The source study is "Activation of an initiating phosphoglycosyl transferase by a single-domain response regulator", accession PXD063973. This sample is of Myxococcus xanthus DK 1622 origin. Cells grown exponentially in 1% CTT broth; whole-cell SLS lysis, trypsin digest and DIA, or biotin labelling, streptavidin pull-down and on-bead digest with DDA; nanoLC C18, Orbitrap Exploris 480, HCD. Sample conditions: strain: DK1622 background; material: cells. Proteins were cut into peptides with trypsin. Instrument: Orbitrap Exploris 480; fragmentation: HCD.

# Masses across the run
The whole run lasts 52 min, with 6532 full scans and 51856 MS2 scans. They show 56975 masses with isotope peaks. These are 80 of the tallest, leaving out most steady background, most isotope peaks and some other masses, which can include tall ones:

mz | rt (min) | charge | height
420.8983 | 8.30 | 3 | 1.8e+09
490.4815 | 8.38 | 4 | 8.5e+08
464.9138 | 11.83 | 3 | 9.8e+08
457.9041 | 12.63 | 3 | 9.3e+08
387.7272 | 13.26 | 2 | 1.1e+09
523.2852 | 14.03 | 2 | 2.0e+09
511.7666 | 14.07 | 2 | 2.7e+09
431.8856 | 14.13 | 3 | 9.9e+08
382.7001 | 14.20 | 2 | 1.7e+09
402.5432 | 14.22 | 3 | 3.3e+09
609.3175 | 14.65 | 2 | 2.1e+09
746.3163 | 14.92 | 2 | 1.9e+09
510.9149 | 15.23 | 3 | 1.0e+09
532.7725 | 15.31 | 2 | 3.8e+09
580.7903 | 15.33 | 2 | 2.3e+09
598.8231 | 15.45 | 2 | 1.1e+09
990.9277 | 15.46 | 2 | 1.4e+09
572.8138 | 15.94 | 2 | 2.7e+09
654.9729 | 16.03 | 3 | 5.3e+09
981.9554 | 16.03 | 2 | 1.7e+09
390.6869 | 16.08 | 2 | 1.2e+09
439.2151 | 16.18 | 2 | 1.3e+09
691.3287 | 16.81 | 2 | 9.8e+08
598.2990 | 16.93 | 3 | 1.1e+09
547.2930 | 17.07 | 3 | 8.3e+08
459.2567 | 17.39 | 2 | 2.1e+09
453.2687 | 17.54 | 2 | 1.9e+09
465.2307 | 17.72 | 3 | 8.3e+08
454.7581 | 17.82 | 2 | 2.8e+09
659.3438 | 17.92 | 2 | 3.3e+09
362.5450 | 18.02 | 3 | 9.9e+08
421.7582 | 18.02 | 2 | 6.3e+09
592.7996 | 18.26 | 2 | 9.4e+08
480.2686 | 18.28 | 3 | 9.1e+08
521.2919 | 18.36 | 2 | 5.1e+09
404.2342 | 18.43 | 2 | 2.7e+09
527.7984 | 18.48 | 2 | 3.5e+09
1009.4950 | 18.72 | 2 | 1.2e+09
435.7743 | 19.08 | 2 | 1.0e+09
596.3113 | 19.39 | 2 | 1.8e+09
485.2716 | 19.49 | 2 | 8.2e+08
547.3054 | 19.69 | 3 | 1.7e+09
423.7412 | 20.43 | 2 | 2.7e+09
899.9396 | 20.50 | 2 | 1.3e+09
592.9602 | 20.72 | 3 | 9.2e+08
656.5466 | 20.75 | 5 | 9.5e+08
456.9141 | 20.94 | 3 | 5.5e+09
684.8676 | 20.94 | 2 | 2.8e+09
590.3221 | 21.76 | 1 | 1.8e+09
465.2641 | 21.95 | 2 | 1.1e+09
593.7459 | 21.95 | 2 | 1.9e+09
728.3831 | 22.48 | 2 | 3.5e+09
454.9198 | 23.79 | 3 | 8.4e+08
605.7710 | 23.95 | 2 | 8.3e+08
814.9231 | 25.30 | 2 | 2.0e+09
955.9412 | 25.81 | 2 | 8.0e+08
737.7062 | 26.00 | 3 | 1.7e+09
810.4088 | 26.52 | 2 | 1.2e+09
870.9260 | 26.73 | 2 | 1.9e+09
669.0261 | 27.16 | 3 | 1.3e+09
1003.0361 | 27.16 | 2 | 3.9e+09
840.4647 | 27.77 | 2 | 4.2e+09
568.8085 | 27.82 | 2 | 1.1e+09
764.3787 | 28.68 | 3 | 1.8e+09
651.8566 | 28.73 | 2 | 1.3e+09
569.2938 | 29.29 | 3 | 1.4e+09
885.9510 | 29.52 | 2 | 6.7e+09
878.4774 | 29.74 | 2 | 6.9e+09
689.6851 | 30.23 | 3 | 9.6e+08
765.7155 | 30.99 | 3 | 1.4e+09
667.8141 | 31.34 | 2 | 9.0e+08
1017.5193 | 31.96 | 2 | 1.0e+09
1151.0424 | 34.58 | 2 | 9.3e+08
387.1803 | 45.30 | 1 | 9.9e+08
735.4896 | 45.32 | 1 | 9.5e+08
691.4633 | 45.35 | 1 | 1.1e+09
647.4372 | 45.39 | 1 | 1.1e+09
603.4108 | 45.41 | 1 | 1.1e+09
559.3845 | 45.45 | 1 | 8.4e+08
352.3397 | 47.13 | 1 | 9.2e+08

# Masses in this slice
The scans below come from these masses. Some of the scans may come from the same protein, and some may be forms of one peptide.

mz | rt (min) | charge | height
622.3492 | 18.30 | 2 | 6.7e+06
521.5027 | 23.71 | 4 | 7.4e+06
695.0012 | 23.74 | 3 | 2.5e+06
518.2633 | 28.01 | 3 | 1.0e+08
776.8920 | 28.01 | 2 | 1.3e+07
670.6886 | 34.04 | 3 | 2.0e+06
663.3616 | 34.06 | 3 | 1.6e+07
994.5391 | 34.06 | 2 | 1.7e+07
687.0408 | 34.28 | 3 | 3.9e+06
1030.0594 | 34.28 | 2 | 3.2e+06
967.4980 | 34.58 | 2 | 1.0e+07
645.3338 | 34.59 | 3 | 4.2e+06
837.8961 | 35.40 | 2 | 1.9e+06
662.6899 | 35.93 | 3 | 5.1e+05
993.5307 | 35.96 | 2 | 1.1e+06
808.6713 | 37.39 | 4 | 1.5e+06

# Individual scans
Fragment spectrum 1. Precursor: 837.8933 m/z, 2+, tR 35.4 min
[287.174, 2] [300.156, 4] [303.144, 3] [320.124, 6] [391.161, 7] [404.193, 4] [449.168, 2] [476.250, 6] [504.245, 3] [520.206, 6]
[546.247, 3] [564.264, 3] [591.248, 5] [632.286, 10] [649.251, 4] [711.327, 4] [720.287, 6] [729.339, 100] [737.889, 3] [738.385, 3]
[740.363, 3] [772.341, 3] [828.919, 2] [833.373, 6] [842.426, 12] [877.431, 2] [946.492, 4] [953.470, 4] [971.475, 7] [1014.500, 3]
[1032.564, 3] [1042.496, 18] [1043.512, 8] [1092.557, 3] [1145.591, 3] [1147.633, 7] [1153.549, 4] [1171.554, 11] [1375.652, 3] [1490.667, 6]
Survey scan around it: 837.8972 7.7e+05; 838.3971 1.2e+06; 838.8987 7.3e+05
Best hit: AIDGFEAELPPMTHF
Probability correct: 0.99
Assignments:
303.144 y2 +HF
404.193 y3 +T
632.286 y5 +PM
729.339 y6 +P
842.426 y7 +L
971.475 y8 +E
1042.496 y9 +A
1171.554 y10 +E
1375.652 y12 +GF
1490.667 y13 +D
300.156 b3 +AID
504.245 b5 +GF
833.373 b8 +EAE
1043.512 b10 +LP
711.327 y6-H2O
953.470 y8-H2O
1153.549 y10-H2O
476.250 a5
320.124 internal DGF
449.168 internal DGFE
564.264 internal PPMTH

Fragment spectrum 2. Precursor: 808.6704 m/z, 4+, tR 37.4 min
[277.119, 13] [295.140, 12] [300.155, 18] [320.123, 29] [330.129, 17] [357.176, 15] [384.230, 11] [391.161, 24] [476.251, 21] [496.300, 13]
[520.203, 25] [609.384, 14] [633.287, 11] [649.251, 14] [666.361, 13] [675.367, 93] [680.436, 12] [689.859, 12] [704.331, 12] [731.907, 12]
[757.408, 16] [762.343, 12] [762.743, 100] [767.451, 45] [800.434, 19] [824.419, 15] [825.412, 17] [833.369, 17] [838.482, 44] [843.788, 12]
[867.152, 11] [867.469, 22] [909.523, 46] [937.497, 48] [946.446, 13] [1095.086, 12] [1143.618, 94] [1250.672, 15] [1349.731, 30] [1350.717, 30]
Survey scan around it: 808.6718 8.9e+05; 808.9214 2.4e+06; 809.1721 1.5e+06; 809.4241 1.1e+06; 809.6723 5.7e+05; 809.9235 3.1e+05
Best hit: AIDGFEAELPPMTHFILPGGTQAASALHLAR
Probability correct: 0.90
Assignments:
496.300 y4
609.384 y5 +L
767.451 y7 +SA
384.230 y7^2+
838.482 y8 +A
909.523 y9 +A
1349.731 y14
675.367 y14^2+
731.907 y15^2+ +L
1095.086 y21^2+
1143.618 y22^2+ +P
762.743 y22^3+
800.434 y23^3+ +L
300.155 b3 +AID
357.176 b4 +G
633.287 b6 +FE
704.331 b7 +A
833.369 b8 +E
946.446 b9 +L
666.361 y14-H2O^2+
277.119 internal FE
320.123 internal DGF
330.129 internal EAE

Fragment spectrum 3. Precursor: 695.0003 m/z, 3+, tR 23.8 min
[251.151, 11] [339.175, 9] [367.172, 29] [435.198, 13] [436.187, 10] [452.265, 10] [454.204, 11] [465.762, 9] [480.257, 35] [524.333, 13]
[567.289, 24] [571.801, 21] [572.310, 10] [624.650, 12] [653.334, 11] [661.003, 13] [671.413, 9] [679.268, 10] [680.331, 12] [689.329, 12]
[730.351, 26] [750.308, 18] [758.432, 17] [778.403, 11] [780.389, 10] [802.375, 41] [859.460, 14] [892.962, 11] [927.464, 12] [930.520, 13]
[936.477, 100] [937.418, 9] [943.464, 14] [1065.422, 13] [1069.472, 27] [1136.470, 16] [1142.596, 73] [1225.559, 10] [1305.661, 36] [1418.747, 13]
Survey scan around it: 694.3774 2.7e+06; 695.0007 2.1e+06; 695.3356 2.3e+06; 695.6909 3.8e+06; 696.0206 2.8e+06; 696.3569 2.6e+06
Best hit: ASAHIPELKAEWAEDMER
Probability correct: 0.99
Assignments:
435.198 y3 +MER
679.268 y5 +ED
750.308 y6 +A
1065.422 y8 +EW
1136.470 y9 +A
689.329 y11^2+ +LK
802.375 y13^2+ +PE
367.172 b4
480.257 b5 +I
680.331 y11-H2O^2+
465.762 b9-NH3^2+
339.175 a4
452.265 a5

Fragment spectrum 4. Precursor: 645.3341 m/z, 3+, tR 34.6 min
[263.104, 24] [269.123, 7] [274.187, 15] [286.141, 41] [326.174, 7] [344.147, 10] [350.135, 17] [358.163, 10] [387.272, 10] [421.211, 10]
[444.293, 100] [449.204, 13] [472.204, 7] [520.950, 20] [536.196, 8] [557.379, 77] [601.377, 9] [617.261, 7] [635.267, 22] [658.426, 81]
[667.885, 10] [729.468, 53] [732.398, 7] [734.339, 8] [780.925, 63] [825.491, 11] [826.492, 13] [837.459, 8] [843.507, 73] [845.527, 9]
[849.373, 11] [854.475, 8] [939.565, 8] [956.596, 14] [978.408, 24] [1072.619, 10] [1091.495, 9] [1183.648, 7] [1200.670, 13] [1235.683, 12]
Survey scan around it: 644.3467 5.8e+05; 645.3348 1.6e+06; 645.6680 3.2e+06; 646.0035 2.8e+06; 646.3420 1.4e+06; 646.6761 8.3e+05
Best hit: VDAYGEVDELNATLGLVR
Probability correct: 0.50
Close rivals: VDAYGEVDELNATIGLVR, 0.50
Assignments, taking the likeliest candidate:
274.187 y2 +VR
387.272 y3 +L
444.293 y4 +G
557.379 y5 +L
658.426 y6 +T
729.468 y7 +A
843.507 y8 +N
956.596 y9 +L
1200.670 y11 +DE
286.141 b3 +VDA
449.204 b4 +Y
635.267 b6 +GE
734.339 b7 +V
849.373 b8 +D
978.408 b9 +E
1091.495 b10 +L
825.491 y8-H2O
939.565 y9-NH3
1183.648 y11-NH3
617.261 b6-H2O
421.211 a4
344.147 internal EVD
350.135 internal DAY
358.163 internal DEL
472.204 internal DELN

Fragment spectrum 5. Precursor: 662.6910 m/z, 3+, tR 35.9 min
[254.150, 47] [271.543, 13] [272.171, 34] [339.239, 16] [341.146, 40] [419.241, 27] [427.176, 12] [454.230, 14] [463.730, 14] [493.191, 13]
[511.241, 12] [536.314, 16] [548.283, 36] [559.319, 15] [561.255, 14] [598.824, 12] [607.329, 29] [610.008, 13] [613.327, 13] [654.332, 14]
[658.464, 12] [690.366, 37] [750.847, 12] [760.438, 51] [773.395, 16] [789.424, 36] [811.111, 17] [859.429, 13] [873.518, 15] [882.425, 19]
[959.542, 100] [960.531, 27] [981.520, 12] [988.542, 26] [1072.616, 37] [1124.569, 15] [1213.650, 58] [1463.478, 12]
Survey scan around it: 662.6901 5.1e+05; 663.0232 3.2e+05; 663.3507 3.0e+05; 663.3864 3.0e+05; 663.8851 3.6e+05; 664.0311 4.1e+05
Best hit: AVSTSDVLPQDIVIEFPR
Probability correct: 0.90
Assignments:
272.171 y2 +PR
419.241 y3 +F
548.283 y4 +E
760.438 y6 +VI
873.518 y7 +I
988.542 y8 +D
1213.650 y10 +PQ
607.329 y10^2+
561.255 b6
773.395 b8 +VL
598.824 y10-NH3^2+
341.146 internal PQD
454.230 internal LPQD

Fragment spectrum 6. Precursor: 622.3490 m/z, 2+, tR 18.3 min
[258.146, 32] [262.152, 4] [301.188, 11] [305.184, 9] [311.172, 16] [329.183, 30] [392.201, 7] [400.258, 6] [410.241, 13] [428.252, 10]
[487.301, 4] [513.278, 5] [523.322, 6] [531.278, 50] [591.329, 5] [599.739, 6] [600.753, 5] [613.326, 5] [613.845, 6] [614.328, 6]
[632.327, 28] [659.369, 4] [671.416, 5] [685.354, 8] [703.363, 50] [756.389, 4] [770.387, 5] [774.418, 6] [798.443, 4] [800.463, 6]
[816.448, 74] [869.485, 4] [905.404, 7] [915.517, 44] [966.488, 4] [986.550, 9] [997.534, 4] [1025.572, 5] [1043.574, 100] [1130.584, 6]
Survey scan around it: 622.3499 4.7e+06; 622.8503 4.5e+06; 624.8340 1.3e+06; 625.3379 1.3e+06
Best hit: TVGAVLATPEGTK
Probability correct: 0.99
Assignments:
305.184 y3 +GTK
531.278 y5 +PE
632.327 y6 +T
703.363 y7 +A
816.448 y8 +L
915.517 y9 +V
986.550 y10 +A
1043.574 y11 +G
258.146 b3 +TVG
329.183 b4 +A
428.252 b5 +V
685.354 y7-H2O
798.443 y8-H2O
1025.572 y11-H2O
311.172 b4-H2O
410.241 b5-H2O
523.322 b6-H2O
301.188 a4
400.258 a5

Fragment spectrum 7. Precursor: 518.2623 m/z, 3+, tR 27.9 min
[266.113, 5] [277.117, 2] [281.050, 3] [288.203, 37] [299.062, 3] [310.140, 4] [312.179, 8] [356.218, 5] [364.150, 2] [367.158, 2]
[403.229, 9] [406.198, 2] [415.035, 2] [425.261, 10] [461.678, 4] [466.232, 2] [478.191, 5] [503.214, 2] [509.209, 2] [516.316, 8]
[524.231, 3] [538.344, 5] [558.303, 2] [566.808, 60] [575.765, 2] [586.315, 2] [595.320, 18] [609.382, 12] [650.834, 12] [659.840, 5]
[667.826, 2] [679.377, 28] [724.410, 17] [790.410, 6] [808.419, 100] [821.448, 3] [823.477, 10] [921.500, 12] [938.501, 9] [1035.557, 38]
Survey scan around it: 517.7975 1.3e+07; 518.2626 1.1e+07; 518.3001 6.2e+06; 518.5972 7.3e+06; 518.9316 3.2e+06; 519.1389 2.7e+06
Best hit: SFEGPPDVDALLHR
Probability correct: 0.99
Assignments:
312.179 y2 +HR
425.261 y3 +L
538.344 y4 +L
609.382 y5 +A
724.410 y6 +D
823.477 y7 +V
938.501 y8 +D
1035.557 y9 +P
566.808 y10^2+ +P
595.320 y11^2+ +G
659.840 y12^2+ +E
364.150 b3 +SFE
586.315 y11-H2O^2+
650.834 y12-H2O^2+
277.117 internal FE
310.140 internal PPD
367.158 internal GPPD
524.231 internal PPDVD
Apparently also in the isolation window: LIEYLDLR, 2+, precursor 517.80. Ions: y2 288.203, b3 356.218, y3 403.229, y4 516.316, y5 679.377, y6 808.419, y7 921.500

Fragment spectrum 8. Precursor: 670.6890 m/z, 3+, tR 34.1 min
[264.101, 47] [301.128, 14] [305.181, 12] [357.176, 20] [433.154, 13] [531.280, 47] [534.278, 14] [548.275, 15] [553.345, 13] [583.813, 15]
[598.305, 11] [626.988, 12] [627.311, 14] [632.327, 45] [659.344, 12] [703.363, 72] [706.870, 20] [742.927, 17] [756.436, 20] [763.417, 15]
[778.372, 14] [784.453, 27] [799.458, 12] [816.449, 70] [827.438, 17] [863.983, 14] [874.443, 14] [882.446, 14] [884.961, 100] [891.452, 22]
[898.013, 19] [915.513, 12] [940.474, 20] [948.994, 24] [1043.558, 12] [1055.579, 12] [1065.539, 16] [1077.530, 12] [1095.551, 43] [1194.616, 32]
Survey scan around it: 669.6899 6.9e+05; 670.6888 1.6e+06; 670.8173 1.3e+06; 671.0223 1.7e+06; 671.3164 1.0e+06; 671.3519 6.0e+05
Best hit: unidentified

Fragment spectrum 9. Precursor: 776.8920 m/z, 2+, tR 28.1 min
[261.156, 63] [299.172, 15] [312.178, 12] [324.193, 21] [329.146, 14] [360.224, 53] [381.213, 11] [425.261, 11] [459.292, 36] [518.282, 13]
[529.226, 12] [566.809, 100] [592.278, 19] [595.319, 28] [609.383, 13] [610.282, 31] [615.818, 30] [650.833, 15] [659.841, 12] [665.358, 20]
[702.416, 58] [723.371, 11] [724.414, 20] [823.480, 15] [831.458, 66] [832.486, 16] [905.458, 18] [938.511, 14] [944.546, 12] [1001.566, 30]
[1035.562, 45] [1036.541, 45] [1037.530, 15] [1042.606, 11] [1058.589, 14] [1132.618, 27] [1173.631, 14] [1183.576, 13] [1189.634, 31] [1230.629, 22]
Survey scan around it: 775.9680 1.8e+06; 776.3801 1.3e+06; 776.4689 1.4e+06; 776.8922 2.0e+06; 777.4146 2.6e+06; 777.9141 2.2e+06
Same neutral mass as scan 7, at another charge and at about the same time. Shared peaks include that scan's y5, y6, y7, y8, y9, y10^2+, y11^2+ and y12^2+.
Best hit: SFEGPPDVDALLHR
Probability correct: 0.99
Assignments:
312.178 y2 +HR
425.261 y3 +L
609.383 y5 +AL
724.414 y6 +D
823.480 y7 +V
938.511 y8 +D
1035.562 y9 +P
518.282 y9^2+
1132.618 y10 +P
566.809 y10^2+
1189.634 y11 +G
595.319 y11^2+
659.841 y12^2+ +E
650.833 y12-H2O^2+

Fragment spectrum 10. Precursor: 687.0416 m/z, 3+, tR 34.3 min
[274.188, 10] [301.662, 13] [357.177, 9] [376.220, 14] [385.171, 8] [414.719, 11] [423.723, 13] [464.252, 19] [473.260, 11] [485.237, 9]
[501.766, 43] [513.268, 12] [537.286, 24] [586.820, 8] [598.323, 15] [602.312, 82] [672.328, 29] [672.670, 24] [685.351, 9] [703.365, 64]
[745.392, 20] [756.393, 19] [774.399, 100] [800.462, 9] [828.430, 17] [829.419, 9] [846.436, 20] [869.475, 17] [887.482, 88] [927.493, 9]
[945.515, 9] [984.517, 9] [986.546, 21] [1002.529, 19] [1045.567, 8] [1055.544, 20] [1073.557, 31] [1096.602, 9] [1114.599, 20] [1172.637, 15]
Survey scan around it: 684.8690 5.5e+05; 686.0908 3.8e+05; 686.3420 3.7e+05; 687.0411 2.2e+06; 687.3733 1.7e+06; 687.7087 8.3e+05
Best hit: LQDQLFTVGAVLATPEGTKA
Probability correct: 0.99
Assignments:
376.220 y4
602.312 y6 +PE
301.662 y6^2+
703.365 y7 +T
774.399 y8 +A
887.482 y9 +L
986.546 y10 +V
1114.599 y12 +GA
357.177 b3 +LQD
485.237 b4 +Q
598.323 b5 +L
745.392 b6 +F
846.436 b7 +T
945.515 b8 +V
1002.529 b9 +G
1073.557 b10 +A
1172.637 b11 +V
685.351 y7-H2O
756.393 y8-H2O
869.475 y9-H2O
1096.602 y12-H2O
828.430 b7-H2O
829.419 b7-NH3
927.493 b8-H2O
984.517 b9-H2O
1055.544 b10-H2O
1045.567 a10
385.171 internal TPEG
513.268 internal PEGTK

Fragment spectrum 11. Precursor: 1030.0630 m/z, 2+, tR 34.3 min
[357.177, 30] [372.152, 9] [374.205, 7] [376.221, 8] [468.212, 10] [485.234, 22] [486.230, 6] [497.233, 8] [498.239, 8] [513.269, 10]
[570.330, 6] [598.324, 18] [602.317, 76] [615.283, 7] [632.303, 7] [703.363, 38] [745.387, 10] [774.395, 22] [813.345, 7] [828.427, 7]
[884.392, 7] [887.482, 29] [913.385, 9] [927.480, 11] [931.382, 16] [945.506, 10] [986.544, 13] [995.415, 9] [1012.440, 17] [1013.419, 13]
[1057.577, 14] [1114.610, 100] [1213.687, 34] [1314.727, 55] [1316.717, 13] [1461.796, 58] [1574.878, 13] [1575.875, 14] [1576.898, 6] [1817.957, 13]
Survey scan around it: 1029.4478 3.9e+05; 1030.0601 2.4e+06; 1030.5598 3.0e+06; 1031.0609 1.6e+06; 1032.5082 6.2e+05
Same neutral mass as scan 10, at another charge and at about the same time. Shared peaks include scan 10's b8, y4, y6, y7, y8, y9, y10 and y12.
Best hit: LQDQLFTVGAVLATPEGTKA
Probability correct: 0.90
Assignments:
376.221 y4
602.317 y6 +PE
703.363 y7 +T
774.395 y8 +A
887.482 y9 +L
986.544 y10 +V
1057.577 y11 +A
1114.610 y12 +G
1213.687 y13 +V
1314.727 y14 +T
1461.796 y15 +F
1574.878 y16 +L
1817.957 y18 +DQ
357.177 b3 +LQD
485.234 b4 +Q
598.324 b5 +L
745.387 b6 +F
945.506 b8 +TV
468.212 b4-NH3
828.427 b7-H2O
927.480 b8-H2O
372.152 internal QDQ
513.269 internal PEGTK
1575.875 y16 iso1

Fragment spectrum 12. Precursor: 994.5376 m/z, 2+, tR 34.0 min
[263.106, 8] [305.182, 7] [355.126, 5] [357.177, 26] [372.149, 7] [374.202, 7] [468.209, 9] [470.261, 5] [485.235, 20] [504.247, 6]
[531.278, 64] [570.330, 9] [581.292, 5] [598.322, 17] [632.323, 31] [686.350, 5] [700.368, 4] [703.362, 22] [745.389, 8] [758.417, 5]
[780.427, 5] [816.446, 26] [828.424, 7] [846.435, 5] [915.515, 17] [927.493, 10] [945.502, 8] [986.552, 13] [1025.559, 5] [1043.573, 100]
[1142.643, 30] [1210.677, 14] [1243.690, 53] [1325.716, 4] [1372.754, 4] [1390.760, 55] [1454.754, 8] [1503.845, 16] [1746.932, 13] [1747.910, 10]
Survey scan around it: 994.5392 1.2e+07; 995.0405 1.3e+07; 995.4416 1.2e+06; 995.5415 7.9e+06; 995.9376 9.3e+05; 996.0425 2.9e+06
Compared with scan 10, this peptide measures about 71.04 Da lighter. Shared peaks include that scan's b3, b4, b5, b6, b7 and b8. Moved by the same mass: that scan's y4 to 305.182 (y3 here), y6 to 531.278 (y5 here), y7 to 632.323 (y6 here), y8 to 703.362 (y7 here), y9 to 816.446 (y8 here).
Best hit: LQDQLFTVGAVLATPEGTK
Probability correct: 0.99
Assignments:
305.182 y3 +GTK
531.278 y5 +PE
632.323 y6 +T
703.362 y7 +A
816.446 y8 +L
915.515 y9 +V
986.552 y10 +A
1043.573 y11 +G
1142.643 y12 +V
1243.690 y13 +T
1390.760 y14 +F
1503.845 y15 +L
1746.932 y17 +DQ
357.177 b3 +LQD
485.235 b4 +Q
598.322 b5 +L
745.389 b6 +F
846.435 b7 +T
945.502 b8 +V
1025.559 y11-H2O
1372.754 y14-H2O
468.209 b4-NH3
581.292 b5-NH3
828.424 b7-H2O
927.493 b8-H2O
372.149 internal QDQ
504.247 internal DQLF

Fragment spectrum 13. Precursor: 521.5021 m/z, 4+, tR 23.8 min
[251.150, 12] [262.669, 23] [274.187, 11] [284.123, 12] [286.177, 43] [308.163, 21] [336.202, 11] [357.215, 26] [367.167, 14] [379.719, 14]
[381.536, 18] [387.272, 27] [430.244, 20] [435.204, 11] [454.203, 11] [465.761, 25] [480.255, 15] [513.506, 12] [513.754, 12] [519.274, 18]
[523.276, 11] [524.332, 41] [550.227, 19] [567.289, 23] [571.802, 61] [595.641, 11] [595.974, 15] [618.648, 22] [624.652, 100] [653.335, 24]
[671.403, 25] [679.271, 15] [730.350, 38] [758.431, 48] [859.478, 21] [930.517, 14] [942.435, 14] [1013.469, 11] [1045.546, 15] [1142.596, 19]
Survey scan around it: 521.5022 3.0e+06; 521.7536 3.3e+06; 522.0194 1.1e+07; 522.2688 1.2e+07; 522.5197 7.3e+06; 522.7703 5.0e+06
The same neutral mass as scan 3, in a different charge state and at about the same time. The peaks in common include scan 3's b4, b5, y3 and y5.
Best hit: ASAHIPELKAEWAEDMER
Probability correct: 0.90
Assignments:
435.204 y3 +MER
550.227 y4 +D
679.271 y5 +E
367.167 b4
480.255 b5 +I
930.517 b9-NH3
465.761 b9-NH3^2+

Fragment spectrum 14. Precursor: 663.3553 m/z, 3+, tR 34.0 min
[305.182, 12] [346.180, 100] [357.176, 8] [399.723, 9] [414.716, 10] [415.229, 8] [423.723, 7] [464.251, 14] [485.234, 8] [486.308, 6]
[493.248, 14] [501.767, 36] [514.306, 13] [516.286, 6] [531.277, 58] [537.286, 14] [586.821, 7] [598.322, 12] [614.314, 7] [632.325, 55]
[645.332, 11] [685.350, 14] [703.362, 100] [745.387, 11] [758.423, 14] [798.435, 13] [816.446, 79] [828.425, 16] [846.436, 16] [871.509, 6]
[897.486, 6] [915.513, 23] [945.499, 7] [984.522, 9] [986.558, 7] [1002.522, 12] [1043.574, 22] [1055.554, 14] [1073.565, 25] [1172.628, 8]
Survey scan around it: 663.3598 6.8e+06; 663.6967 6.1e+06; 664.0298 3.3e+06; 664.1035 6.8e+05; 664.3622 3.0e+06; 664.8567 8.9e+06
Same neutral mass as scan 12, in a different charge state and at about the same time. Recurring here: that scan's y3, y5, y6, y7, y8, y9, y10 and y11.
Best hit: LQDQLFTVGAVLATPEGTK
Probability correct: 0.90
Assignments:
305.182 y3 +GTK
531.277 y5 +PE
632.325 y6 +T
703.362 y7 +A
816.446 y8 +L
915.513 y9 +V
986.558 y10 +A
1043.574 y11 +G
357.176 b3 +LQD
485.234 b4 +Q
598.322 b5 +L
745.387 b6 +F
846.436 b7 +T
945.499 b8 +V
1002.522 b9 +G
1073.565 b10 +A
1172.628 b11 +V
614.314 y6-H2O
685.350 y7-H2O
798.435 y8-H2O
399.723 y8-H2O^2+
828.425 b7-H2O
984.522 b9-H2O
1055.554 b10-H2O

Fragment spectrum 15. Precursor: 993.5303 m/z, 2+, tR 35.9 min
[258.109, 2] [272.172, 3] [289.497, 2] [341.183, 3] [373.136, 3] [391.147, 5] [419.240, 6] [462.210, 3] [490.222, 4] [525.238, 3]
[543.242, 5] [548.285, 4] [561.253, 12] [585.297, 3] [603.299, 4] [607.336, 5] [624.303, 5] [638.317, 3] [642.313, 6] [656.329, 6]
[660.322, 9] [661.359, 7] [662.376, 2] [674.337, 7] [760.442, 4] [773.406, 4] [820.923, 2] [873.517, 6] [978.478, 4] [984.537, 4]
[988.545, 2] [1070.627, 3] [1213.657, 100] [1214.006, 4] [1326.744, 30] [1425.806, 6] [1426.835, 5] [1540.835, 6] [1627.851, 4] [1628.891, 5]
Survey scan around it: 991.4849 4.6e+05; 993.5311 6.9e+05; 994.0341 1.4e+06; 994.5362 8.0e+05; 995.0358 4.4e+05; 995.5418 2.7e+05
The same neutral mass as scan 5, in a different charge state and at about the same time. The peaks in common include scan 5's y2, y3, y4, y6, y7, y8, y10 and y10^2+.
Best hit: AVSTSDVLPQDIVIEFPR
Probability correct: 0.99
Assignments:
272.172 y2 +PR
419.240 y3 +F
548.285 y4 +E
661.359 y5 +I
760.442 y6 +V
873.517 y7 +I
988.545 y8 +D
1213.657 y10 +PQ
607.336 y10^2+
1326.744 y11 +L
1425.806 y12 +V
1540.835 y13 +D
1627.851 y14 +S
561.253 b6
660.322 b7 +V
773.406 b8 +L
341.183 b4-H2O
543.242 b6-H2O
642.313 b7-H2O
984.537 precursor-H2O^2+
391.147 internal STSD

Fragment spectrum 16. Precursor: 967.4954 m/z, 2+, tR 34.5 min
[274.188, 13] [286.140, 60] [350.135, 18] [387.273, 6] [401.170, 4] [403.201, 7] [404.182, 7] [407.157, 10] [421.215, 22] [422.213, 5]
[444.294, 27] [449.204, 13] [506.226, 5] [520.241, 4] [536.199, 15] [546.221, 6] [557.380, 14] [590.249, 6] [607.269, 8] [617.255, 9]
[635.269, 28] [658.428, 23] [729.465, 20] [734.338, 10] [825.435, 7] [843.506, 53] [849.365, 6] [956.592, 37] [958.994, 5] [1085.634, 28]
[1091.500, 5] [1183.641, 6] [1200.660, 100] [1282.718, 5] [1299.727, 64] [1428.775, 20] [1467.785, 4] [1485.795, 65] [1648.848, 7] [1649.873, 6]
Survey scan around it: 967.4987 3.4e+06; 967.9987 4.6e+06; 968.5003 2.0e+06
Best hit: VDAYGEVDELNATLGLVR
Probability correct: 0.50
Close rivals: VDAYGEVDELNATIGLVR, 0.50
Assignments, taking the likeliest candidate:
274.188 y2 +VR
387.273 y3 +L
444.294 y4 +G
557.380 y5 +L
658.428 y6 +T
729.465 y7 +A
843.506 y8 +N
956.592 y9 +L
1085.634 y10 +E
1200.660 y11 +D
1299.727 y12 +V
1428.775 y13 +E
1485.795 y14 +G
1648.848 y15 +Y
286.140 b3 +VDA
449.204 b4 +Y
506.226 b5 +G
635.269 b6 +E
734.338 b7 +V
849.365 b8 +D
1091.500 b10 +EL
1183.641 y11-NH3
1467.785 y14-H2O
617.255 b6-H2O
958.994 precursor-NH3^2+
350.135 internal DAY
401.170 internal GEVD
407.157 internal DAYG

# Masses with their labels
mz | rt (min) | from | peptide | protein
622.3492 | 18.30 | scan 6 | TVGAVLATPEGTK | Corrinoid adenosyltransferase (Q1CZU5)
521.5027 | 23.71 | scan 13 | ASAHIPELKAEWAEDMER | Corrinoid adenosyltransferase (Q1CZU5)
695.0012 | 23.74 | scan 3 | ASAHIPELKAEWAEDMER | Corrinoid adenosyltransferase (Q1CZU5)
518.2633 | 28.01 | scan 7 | SFEGPPDVDALLHR | Corrinoid adenosyltransferase (Q1CZU5)
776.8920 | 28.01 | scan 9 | SFEGPPDVDALLHR | Corrinoid adenosyltransferase (Q1CZU5)
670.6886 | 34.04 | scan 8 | unknown | -
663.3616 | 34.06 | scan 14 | LQDQLFTVGAVLATPEGTK | Corrinoid adenosyltransferase (Q1CZU5)
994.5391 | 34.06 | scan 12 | LQDQLFTVGAVLATPEGTK | Corrinoid adenosyltransferase (Q1CZU5)
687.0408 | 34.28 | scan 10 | LQDQLFTVGAVLATPEGTKA | Corrinoid adenosyltransferase (Q1CZU5)
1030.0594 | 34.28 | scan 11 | LQDQLFTVGAVLATPEGTKA | Corrinoid adenosyltransferase (Q1CZU5)
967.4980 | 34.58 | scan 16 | VDAYGEVDELNATLGLVR (I or L uncertain) | Corrinoid adenosyltransferase (Q1CZU5)
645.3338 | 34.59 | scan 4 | VDAYGEVDELNATLGLVR (I or L uncertain) | Corrinoid adenosyltransferase (Q1CZU5)
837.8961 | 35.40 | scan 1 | AIDGFEAELPPMTHF | Corrinoid adenosyltransferase (Q1CZU5)
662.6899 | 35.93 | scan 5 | AVSTSDVLPQDIVIEFPR | Alpha-2-macroglobulin (Q1D9N6)
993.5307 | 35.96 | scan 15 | AVSTSDVLPQDIVIEFPR | Alpha-2-macroglobulin (Q1D9N6)
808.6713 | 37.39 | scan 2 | AIDGFEAELPPMTHFILPGGTQAASALHLAR | Corrinoid adenosyltransferase (Q1CZU5)

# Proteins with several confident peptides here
- Scans 1, 2, 3, 4, 6, 7, 9, 10, 11, 12, 13, 14 and 16: 8 peptides of Corrinoid adenosyltransferase (MXAN_5941, Q1CZU5). These scans cover residues 28-127 of its 186 residues.